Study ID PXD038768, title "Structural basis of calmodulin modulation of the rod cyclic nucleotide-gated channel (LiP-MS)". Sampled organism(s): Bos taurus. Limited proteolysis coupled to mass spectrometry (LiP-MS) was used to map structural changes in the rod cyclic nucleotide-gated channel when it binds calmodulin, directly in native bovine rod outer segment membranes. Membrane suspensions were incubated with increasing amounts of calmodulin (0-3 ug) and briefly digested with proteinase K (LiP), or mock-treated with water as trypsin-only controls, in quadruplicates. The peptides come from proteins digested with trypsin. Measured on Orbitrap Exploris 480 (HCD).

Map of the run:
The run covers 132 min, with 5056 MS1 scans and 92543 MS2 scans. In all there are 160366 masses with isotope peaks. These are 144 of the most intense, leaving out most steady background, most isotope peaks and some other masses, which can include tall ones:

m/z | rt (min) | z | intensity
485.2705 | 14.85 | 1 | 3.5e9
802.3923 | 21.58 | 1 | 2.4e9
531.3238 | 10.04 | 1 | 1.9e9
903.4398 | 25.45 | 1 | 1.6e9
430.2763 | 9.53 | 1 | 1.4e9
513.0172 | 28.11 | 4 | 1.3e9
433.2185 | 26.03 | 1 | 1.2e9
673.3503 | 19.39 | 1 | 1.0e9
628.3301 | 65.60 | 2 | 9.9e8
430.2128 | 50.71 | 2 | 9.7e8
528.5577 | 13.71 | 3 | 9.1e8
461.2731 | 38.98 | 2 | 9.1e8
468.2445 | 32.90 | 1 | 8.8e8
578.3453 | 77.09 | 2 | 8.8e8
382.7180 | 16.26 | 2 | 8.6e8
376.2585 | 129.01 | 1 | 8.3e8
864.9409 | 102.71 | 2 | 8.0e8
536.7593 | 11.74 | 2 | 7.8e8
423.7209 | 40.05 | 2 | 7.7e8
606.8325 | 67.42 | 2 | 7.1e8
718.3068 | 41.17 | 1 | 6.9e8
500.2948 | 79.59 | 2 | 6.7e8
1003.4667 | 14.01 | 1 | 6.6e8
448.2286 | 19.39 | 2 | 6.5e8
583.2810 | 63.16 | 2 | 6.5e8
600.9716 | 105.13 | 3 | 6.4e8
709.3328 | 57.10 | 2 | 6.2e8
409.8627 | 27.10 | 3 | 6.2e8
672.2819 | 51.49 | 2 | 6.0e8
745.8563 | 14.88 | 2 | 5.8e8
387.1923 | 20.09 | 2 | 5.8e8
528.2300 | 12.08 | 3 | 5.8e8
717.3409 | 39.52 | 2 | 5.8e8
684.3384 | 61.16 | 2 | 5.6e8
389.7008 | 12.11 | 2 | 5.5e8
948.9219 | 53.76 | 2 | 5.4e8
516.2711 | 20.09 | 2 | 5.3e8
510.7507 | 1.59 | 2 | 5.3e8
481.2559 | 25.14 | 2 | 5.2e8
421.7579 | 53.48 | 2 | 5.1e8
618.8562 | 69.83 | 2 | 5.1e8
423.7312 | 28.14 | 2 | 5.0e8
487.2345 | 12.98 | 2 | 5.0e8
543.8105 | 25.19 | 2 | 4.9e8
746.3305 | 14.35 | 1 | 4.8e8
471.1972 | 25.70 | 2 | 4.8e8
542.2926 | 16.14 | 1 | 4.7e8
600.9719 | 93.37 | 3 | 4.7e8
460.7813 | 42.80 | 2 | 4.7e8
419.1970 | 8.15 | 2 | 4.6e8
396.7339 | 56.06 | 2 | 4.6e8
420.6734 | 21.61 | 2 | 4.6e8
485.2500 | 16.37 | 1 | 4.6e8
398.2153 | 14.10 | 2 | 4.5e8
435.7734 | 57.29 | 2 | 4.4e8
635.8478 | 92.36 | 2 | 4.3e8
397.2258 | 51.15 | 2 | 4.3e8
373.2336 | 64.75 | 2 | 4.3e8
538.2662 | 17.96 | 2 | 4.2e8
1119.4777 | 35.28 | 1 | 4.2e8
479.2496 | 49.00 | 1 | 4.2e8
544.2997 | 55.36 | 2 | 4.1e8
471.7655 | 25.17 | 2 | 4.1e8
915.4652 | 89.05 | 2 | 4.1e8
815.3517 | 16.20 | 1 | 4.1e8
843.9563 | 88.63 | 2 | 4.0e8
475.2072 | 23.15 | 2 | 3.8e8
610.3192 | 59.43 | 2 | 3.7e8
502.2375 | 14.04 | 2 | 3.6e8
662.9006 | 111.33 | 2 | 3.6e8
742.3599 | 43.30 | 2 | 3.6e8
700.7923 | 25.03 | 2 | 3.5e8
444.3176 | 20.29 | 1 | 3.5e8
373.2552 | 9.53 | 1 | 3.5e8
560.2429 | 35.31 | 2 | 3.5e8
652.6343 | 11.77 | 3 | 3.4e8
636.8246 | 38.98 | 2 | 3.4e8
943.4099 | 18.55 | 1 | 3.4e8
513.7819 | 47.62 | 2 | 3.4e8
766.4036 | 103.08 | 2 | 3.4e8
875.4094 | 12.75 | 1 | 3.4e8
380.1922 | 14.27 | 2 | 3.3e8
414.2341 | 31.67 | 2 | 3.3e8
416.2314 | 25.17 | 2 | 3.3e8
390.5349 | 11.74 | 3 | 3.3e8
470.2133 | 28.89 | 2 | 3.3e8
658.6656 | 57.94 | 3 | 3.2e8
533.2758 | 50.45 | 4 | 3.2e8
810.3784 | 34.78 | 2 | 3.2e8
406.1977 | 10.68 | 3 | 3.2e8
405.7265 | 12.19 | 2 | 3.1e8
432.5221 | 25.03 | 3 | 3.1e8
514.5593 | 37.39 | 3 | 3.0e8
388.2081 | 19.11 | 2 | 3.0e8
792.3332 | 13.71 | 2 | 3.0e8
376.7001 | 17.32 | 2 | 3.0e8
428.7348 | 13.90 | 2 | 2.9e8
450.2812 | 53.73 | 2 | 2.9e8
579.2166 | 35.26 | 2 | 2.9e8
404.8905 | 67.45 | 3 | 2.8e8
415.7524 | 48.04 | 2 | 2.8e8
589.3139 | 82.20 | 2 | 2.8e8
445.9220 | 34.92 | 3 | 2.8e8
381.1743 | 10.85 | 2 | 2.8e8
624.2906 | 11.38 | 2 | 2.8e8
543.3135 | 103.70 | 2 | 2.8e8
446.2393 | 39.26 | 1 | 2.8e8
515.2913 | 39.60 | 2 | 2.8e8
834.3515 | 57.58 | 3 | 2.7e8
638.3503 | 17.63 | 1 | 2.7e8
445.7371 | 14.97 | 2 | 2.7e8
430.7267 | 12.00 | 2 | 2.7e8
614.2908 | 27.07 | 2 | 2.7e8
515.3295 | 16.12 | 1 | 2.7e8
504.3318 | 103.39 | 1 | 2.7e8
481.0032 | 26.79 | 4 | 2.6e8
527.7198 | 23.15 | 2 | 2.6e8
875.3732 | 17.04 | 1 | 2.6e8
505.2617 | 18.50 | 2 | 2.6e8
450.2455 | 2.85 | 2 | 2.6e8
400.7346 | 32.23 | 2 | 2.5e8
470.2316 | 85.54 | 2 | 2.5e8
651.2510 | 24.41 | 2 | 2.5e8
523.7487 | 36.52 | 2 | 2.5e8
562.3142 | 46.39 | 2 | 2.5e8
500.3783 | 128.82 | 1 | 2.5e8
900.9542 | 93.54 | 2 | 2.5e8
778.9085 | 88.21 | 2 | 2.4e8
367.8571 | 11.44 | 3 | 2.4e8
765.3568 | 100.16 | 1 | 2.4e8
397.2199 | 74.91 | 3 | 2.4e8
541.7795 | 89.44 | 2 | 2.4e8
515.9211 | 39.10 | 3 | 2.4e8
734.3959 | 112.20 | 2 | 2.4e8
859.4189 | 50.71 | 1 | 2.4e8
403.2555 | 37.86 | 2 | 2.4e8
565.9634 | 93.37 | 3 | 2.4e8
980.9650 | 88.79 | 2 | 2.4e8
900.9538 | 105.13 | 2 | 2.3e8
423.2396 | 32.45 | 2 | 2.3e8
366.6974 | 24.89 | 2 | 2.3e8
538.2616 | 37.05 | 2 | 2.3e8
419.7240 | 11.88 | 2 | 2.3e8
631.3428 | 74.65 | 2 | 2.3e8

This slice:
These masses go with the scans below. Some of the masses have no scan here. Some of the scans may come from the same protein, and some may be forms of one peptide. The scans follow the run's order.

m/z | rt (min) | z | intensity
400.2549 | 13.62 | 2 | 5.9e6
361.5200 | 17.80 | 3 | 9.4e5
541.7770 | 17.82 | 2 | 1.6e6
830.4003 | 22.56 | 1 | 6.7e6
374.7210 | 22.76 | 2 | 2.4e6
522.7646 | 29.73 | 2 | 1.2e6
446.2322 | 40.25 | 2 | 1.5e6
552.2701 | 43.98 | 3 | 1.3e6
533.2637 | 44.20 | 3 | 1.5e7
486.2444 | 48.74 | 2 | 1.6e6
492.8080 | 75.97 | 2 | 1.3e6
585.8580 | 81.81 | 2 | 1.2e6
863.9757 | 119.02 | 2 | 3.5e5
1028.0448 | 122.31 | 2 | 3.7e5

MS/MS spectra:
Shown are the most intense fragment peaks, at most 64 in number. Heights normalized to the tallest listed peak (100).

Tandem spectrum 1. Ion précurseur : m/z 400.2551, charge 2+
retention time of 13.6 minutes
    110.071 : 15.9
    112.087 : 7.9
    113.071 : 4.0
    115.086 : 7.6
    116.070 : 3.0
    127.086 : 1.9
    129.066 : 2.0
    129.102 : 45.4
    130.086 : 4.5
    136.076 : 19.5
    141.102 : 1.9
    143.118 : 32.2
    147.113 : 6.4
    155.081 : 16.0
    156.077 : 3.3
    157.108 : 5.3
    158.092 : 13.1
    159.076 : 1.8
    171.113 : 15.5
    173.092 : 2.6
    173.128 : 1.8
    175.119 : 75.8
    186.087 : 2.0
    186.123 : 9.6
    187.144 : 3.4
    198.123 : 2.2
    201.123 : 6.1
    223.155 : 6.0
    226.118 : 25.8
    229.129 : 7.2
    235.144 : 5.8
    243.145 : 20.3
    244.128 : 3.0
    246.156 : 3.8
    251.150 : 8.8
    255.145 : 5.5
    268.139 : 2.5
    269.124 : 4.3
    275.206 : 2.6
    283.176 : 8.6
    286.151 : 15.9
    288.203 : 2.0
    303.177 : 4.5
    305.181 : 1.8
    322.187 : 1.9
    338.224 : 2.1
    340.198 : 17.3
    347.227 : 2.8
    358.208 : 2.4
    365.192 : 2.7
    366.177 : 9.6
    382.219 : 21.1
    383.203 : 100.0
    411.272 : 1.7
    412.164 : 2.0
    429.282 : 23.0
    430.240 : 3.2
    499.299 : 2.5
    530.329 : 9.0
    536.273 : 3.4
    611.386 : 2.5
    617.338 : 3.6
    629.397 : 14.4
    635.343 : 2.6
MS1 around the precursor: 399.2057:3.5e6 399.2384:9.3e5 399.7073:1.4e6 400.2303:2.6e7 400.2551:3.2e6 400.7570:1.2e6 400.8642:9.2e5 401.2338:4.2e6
Assigned peaks: y(1)-18 129.10, y(1)-17 130.09, a(2) 143.12, y(1) 147.11, b(2) 171.11, y(2) 275.21, y(4)-18 411.27, y(4) 429.28, y(5) 530.33, y(6)-18 611.39, y(6) 629.40
Rank 1: AVVTPGKK
How sure: near certain, 98%

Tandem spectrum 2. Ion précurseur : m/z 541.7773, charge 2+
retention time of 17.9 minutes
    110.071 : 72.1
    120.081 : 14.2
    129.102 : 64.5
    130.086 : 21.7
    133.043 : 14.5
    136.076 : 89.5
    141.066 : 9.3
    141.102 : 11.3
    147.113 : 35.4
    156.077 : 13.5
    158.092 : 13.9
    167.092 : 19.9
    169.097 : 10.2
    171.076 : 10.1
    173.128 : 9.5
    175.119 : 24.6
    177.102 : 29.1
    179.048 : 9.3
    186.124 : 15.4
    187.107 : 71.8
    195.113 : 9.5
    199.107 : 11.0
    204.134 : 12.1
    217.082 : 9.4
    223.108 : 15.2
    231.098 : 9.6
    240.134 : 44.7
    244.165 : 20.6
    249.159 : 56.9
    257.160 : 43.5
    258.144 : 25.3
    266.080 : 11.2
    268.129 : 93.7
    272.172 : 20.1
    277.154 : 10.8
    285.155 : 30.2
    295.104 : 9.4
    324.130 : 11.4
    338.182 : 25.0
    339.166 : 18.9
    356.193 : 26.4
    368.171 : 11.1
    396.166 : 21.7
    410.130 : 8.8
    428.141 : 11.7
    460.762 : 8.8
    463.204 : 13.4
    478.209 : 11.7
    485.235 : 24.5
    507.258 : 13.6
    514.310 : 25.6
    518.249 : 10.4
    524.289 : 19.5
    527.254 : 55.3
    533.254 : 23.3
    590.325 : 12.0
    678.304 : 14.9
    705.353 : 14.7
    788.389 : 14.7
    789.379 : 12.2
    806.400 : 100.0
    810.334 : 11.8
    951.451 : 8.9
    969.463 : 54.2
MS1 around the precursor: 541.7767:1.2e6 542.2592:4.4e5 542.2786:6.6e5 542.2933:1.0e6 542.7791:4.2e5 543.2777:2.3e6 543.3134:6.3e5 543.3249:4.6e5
Assigned peaks: y(1)-18 129.10, y(1)-17 130.09, imm(Y) 136.08, y(1) 147.11, y(2)-18 186.12, y(2)-17 187.11, y(2) 204.13, a(2) 249.16, b(2) 277.15, y(8)^2 485.24, y(5) 590.33, y(6) 705.35, y(7)-18 788.39, y(7)-17 789.38, y(7) 806.40, y(8)-18 951.45, y(8) 969.46
Rank 1: LYTDRETGK
How sure: near certain, 99%

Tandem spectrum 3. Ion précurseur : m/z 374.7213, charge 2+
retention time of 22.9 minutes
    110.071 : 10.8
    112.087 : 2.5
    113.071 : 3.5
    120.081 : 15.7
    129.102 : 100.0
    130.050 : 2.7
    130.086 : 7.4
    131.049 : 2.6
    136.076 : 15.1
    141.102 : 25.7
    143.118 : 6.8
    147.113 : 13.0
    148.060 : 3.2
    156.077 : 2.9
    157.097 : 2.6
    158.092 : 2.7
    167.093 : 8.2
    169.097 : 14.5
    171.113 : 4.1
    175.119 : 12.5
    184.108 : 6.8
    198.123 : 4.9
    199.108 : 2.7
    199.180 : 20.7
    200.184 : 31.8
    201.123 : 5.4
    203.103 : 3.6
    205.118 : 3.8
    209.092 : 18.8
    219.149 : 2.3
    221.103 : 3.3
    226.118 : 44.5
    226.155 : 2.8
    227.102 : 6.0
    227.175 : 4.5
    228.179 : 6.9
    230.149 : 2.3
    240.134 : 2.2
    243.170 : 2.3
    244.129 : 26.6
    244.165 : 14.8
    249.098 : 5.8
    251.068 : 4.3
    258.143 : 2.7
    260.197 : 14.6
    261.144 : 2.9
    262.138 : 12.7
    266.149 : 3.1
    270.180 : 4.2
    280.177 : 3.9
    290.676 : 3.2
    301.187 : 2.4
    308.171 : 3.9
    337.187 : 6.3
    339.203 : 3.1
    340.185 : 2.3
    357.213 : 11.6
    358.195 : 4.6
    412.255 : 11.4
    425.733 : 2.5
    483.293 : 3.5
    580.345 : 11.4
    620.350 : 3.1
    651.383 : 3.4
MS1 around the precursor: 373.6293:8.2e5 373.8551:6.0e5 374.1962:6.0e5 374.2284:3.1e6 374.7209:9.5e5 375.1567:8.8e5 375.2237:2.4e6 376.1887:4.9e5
Assigned peaks: y(1)-18 129.10, y(1)-17 130.09, a(2) 141.10, y(1) 147.11, b(2) 169.10, y(2)-18 226.16, y(2) 244.17, b(3) 266.15, y(6)^2 290.68, b(4) 337.19, y(4) 412.26, y(5) 483.29, y(6) 580.35, y(7) 651.38
Rank 1: PAPAPAPK
How sure: near certain, 99%

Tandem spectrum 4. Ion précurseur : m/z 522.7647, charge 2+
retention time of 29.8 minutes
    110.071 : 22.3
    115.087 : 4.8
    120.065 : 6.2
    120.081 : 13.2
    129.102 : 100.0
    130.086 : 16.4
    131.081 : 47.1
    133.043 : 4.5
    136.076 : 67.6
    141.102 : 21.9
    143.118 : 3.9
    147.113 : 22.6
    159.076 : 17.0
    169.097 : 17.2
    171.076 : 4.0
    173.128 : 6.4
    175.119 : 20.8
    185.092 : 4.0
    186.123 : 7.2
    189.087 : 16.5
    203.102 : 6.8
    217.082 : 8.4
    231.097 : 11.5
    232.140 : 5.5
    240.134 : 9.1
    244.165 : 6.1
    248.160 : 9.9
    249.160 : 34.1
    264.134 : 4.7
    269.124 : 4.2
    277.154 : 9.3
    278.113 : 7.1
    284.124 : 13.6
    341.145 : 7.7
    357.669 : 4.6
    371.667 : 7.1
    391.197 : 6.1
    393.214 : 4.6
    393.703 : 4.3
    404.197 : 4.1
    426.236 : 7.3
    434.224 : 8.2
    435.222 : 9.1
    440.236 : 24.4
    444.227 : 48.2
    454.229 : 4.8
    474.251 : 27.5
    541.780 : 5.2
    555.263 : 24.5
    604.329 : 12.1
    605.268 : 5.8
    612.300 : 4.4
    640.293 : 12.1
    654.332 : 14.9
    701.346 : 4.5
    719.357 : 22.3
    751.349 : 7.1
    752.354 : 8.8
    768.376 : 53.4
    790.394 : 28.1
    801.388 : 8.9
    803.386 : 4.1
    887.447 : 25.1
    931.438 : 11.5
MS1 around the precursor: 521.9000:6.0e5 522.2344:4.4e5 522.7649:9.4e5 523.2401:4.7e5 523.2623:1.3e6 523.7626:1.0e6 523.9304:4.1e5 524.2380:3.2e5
Assigned peaks: imm(H) 110.07, imm(Y) 136.08, y(1) 175.12, a(2) 249.16, b(2) 277.15, b(3) 391.20, y(4) 440.24, y(5) 555.26, y(6) 654.33, y(7)-17 751.35, y(7) 768.38, y(8) 931.44
Rank 1: LYNVDAGHR
How sure: near certain, 99%

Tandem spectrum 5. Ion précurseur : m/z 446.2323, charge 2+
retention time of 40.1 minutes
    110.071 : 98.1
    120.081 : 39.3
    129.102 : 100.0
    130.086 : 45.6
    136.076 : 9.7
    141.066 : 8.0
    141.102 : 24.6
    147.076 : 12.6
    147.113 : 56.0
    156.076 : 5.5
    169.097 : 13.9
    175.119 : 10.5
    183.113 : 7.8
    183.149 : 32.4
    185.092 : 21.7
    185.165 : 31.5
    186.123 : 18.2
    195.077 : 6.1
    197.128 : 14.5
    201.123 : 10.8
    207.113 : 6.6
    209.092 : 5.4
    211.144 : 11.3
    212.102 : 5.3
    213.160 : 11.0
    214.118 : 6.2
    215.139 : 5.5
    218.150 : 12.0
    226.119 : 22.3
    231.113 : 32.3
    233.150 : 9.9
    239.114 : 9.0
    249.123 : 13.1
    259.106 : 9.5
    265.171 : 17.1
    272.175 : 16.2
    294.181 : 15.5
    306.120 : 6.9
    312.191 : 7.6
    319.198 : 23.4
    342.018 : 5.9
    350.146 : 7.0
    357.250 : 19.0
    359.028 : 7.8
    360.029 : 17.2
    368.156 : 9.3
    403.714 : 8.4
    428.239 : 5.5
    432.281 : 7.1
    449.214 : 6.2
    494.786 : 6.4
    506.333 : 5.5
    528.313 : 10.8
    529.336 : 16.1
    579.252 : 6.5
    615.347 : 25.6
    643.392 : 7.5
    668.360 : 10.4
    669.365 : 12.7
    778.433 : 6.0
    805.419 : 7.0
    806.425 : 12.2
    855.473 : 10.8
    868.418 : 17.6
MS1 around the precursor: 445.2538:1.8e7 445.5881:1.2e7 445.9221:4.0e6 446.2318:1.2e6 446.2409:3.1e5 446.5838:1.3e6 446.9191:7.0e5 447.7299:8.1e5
Assigned peaks: imm(F) 120.08, y(1)-18 129.10, y(1)-17 130.09, y(1) 147.11, a(2) 249.12, b(2)-18 259.11, y(3) 357.25, y(5) 528.31, y(6) 615.35
Rank 1: EFSGNPIK
How sure: likely, 75%

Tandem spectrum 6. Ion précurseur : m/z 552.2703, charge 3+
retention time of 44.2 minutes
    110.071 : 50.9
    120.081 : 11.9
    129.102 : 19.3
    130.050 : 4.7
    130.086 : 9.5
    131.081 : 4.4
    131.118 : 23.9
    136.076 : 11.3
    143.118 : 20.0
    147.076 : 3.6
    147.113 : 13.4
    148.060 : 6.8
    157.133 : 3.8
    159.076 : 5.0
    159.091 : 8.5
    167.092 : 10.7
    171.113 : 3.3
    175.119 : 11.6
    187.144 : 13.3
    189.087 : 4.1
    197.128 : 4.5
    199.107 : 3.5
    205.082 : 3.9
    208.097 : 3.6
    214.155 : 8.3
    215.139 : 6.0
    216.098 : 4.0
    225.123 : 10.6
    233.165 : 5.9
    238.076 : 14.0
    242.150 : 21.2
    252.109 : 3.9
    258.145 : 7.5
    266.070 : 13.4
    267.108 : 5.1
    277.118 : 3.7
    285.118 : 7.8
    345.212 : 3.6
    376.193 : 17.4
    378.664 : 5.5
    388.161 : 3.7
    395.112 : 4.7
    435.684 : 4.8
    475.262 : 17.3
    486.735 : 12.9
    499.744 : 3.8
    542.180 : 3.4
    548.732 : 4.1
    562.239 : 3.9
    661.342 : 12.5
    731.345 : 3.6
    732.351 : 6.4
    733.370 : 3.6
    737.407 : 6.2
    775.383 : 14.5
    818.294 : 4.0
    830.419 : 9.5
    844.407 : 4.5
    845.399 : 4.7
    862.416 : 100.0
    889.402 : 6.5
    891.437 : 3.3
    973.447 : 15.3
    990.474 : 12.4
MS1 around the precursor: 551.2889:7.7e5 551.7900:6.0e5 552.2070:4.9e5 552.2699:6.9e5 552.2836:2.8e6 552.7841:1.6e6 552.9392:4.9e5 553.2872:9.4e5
Assigned peaks: imm(H) 110.07, imm(F) 120.08, y(1)-18 129.10, y(1)-17 130.09, imm(Y) 136.08, y(1) 147.11, b(2) 252.11, y(3) 345.21, b(5)^2 378.66, b(6)^2 435.68, b(8)^2 548.73, b(4) 562.24
Rank 1: HNFYH(cam)NPELTPTK
How sure: likely, 65%

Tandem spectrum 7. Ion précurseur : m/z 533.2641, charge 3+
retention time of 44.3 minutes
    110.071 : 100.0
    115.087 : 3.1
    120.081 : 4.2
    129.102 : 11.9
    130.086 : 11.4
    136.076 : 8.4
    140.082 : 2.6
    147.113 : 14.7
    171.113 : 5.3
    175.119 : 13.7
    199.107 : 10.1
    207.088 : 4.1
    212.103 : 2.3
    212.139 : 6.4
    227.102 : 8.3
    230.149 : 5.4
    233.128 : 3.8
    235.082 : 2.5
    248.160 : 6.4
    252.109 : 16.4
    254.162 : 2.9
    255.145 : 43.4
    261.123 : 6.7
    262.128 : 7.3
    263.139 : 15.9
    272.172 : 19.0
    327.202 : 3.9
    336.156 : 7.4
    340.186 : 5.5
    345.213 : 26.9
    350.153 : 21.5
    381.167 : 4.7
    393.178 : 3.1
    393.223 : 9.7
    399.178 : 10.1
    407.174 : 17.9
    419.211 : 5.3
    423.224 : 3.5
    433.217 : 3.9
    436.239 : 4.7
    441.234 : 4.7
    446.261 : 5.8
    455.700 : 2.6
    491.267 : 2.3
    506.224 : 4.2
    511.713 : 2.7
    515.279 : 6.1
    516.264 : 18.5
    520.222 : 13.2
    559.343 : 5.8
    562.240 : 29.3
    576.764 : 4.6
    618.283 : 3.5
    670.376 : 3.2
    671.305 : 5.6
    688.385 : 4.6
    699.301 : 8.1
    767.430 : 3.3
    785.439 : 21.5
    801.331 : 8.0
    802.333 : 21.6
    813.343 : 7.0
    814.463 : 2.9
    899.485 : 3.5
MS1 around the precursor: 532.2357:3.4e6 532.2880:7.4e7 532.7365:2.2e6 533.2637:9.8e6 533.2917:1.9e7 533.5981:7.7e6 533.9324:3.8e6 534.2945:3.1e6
Assigned peaks: imm(H) 110.07, imm(F) 120.08, y(1)-18 129.10, y(1)-17 130.09, imm(Y) 136.08, y(1) 147.11, internal-TP-28 171.11, internal-TP 199.11, internal-NP 212.10, internal-PE 227.10, y(2)-18 230.15, b(2)-17 235.08, y(2) 248.16, b(2) 252.11, y(3)-18 327.20, internal-PEL 340.19, y(3) 345.21, b(5)^2 350.15, b(3)-18 381.17, y(7)^2 393.22, b(3) 399.18, b(6)^2 407.17, internal-PELT 441.23, y(4) 446.26, b(7)^2 455.70, b(8)-17^2 511.71, b(8)^2 520.22, y(5) 559.34, b(4) 562.24, b(9)^2 576.76, b(10)-18^2 618.28, y(6)-18 670.38, a(5) 671.31, y(6) 688.39, b(5) 699.30, y(7)-18 767.43, y(7) 785.44, b(6) 813.34, y(8) 899.49
Rank 1: HNFYHNPELTPTK
How sure: near certain, 99%

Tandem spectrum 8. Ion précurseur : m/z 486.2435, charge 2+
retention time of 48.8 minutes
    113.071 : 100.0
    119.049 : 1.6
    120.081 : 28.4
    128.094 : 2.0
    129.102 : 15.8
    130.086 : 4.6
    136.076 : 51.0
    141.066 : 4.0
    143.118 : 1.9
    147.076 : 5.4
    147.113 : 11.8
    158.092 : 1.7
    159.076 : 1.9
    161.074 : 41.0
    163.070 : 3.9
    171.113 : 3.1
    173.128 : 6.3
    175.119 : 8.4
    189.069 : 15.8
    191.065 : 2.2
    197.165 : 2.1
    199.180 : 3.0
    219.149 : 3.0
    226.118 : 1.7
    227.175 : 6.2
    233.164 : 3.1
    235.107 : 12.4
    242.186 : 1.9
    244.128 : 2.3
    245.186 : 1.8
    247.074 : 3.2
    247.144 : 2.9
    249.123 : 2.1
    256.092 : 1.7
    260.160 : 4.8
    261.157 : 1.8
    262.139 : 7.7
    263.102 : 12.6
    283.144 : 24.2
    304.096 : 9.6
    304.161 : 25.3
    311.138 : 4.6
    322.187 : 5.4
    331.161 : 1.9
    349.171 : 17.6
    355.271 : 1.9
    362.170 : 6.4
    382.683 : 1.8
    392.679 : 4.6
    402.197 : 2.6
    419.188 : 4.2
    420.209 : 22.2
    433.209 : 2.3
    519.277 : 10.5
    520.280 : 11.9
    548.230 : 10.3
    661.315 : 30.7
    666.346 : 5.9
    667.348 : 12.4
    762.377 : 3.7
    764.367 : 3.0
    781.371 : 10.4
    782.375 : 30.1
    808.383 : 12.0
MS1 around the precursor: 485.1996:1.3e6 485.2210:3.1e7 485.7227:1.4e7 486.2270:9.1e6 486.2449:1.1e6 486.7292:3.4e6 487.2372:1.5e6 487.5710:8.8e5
Assigned peaks: no assignments
Rank 1: unidentified

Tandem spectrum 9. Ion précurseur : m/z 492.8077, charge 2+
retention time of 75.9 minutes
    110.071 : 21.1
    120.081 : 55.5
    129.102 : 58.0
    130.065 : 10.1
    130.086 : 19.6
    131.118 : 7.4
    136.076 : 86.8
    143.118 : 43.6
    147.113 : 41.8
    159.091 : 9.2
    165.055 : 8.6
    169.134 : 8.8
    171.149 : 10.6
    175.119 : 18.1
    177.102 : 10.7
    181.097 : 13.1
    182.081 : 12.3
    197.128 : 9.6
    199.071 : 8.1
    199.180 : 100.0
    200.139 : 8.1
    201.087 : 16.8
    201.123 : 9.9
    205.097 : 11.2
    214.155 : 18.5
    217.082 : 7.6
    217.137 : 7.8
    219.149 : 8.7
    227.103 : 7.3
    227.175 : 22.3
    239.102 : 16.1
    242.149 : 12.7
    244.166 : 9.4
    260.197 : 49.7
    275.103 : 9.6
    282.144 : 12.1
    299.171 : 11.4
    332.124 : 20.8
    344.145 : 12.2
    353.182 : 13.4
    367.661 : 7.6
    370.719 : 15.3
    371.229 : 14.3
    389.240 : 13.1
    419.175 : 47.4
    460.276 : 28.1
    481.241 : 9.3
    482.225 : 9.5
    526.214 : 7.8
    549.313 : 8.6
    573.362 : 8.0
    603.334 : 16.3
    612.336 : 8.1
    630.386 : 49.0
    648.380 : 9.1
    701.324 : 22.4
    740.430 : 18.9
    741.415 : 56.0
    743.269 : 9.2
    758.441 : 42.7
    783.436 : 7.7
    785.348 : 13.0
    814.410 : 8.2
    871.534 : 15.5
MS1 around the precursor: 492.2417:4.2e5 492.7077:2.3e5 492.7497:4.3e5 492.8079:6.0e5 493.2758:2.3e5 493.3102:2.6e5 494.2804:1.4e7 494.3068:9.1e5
Assigned peaks: y(1)-18 129.10, y(1)-17 130.09, y(1) 147.11, a(2) 199.18, b(2) 227.18, internal-GIA 242.15, y(2) 260.20, internal-LQG 299.17, y(7)-18^2 370.72, y(3)-18 371.23, y(3) 389.24, y(4) 460.28, y(5) 573.36, y(6) 630.39, y(7)-18 740.43, y(7)-17 741.42, y(7) 758.44, y(8) 871.53
Rank 1: LLQGIAELK
How sure: near certain, 99%

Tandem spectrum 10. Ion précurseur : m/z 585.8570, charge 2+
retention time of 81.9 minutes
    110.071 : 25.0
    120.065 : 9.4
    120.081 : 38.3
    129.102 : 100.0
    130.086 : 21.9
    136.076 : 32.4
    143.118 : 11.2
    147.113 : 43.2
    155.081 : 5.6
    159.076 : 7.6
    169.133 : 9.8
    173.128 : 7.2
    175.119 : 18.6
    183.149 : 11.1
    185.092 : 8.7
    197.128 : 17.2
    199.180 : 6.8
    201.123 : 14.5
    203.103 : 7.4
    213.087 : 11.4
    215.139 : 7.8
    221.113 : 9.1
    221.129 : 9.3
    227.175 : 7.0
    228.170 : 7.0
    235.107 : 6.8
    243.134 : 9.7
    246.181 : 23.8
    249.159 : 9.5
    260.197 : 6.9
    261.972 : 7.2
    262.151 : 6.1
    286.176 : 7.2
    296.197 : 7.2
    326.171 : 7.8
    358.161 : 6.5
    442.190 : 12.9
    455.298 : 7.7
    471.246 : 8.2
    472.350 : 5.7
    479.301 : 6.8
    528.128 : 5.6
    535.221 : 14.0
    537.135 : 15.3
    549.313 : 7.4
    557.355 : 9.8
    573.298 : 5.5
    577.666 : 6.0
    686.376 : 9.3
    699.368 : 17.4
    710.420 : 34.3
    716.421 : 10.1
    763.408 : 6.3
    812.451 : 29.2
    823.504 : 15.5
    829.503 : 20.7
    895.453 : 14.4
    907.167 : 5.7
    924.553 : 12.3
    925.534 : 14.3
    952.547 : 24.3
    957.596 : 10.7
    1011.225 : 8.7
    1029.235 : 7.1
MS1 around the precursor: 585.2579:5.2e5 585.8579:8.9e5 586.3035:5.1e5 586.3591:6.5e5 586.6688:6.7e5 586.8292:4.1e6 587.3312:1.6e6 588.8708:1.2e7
Assigned peaks: y(1)-18 129.10, y(1)-17 130.09, y(1) 147.11, y(2)-18 228.17, y(2) 246.18, internal-LED 358.16, b(5) 455.30, internal-LEDL 471.25, y(4) 472.35, y(8)^2 479.30, b(7) 699.37, y(6) 716.42, b(8) 812.45, y(7) 829.50, b(9) 925.53, y(8) 957.60
Rank 1: GGVKLEDLIVK
How sure: near certain, 99%

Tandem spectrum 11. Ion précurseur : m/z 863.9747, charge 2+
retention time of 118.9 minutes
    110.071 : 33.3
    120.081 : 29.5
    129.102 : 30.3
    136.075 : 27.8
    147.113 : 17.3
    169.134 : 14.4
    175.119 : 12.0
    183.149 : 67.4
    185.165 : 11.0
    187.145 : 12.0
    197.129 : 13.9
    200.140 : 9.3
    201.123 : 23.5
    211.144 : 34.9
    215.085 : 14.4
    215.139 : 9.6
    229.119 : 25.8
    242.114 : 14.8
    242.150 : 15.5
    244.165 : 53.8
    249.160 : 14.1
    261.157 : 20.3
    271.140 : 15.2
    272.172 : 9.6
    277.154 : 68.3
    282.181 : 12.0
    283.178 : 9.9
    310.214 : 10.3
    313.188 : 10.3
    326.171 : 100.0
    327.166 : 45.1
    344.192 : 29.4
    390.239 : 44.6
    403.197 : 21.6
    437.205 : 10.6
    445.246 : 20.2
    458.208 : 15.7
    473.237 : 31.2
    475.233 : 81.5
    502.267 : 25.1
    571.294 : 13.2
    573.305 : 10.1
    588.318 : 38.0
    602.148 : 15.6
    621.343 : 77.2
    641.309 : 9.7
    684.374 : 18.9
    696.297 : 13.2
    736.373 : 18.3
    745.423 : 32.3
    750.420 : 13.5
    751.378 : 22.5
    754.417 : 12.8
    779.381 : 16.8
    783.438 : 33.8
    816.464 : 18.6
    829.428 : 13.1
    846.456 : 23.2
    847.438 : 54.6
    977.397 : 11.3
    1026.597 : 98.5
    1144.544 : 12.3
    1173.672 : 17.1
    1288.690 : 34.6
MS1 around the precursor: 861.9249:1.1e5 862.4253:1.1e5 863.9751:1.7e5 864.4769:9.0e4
Assigned peaks: imm(F) 120.08, y(1)-18 129.10, imm(Y) 136.08, y(1) 147.11, a(2) 201.12, b(2) 229.12, y(2) 244.17, internal-PLA 282.18, b(3) 326.17, internal-APAY 403.20, internal-PIDF 473.24, internal-PAYAV 502.27, y(7) 745.42, y(8) 816.46, y(10) 1026.60, y(11) 1173.67, y(12) 1288.69
Rank 1: VEPIDFPLAPAYAVPK
How sure: near certain, 99%

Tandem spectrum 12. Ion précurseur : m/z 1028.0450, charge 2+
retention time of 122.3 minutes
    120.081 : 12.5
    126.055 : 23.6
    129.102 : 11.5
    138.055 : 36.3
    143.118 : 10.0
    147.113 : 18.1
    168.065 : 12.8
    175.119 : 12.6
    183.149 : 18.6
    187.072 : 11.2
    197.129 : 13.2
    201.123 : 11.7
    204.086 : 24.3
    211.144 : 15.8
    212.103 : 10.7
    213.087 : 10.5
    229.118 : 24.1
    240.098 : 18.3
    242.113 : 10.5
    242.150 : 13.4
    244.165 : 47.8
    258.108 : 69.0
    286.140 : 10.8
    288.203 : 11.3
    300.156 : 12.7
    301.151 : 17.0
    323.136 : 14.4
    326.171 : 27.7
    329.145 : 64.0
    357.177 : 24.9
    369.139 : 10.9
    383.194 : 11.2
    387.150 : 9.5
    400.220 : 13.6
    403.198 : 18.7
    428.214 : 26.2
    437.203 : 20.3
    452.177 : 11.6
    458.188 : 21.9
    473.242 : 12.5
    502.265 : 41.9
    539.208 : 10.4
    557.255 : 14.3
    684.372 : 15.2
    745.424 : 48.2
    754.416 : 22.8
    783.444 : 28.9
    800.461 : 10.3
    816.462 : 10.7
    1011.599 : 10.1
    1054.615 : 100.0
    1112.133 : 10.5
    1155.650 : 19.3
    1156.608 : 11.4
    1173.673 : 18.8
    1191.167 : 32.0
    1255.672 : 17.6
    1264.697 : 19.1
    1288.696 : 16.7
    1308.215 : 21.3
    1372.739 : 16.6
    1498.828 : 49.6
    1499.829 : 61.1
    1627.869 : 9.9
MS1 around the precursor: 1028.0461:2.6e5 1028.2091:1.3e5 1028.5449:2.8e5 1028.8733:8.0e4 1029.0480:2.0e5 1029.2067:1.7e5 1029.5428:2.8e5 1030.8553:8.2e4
Relative to scan 11, the neutral mass is about 328.14 Da heavier. The peaks in common include scan 11's y(1), y(2), y(7), y(8), y(11) and y(12). Shifted by that mass: that scan's b(2) to 557.26 (b(6) here).
Assigned peaks: imm(F) 120.08, y(1)-18 129.10, y(1) 147.11, b(2) 187.07, b(3)-18 240.10, internal-AAV 242.15, y(2) 244.17, b(3) 258.11, internal-AVE 300.16, a(4) 301.15, internal-VEP 326.17, b(4) 329.15, internal-DAAV 357.18, a(5) 400.22, internal-APAY 403.20, b(5) 428.21, internal-PIDF 473.24, internal-PAYAV 502.27, b(6) 557.26, y(7) 745.42, y(8) 816.46, y(11) 1173.67, y(12) 1288.70, y(14) 1498.83, y(14) M+1 1499.83, y(15) 1627.87
Rank 1: ADAAVEPIDFPLAPAYAVPK
How sure: near certain, 99%

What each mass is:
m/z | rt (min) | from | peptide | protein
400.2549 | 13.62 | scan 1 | AVVTPGKK | NCL
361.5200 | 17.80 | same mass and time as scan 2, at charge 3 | LYTDRETGK | FUS
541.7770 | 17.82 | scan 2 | LYTDRETGK | FUS
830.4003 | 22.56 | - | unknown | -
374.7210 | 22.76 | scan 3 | PAPAPAPK | C2H2-type domain-containing protein (A0ABI0NR58)
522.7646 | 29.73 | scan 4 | LYNVDAGHR | PHB1
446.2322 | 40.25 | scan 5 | EFSGNPIK (uncertain) | FUS, if the peptide is right
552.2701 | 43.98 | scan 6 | HNFYH(cam)NPELTPTK (uncertain) | MT-ATP8, if the peptide is right
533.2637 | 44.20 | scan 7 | HNFYHNPELTPTK | MT-ATP8
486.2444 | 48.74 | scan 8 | unknown | -
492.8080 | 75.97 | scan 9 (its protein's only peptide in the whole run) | LLQGIAELK | CNST (rests on one peptide)
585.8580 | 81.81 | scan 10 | GGVKLEDLIVK | ACAT1
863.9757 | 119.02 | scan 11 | VEPIDFPLAPAYAVPK | ACAT1
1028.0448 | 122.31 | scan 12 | ADAAVEPIDFPLAPAYAVPK | ACAT1

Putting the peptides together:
- Scans 10, 11 and 12: 3 peptides of Acetyl-CoA acetyltransferase, mitochondrial (ACAT1, Q29RZ0). These scans cover residues 166-176 and 311-330 of its 422 residues.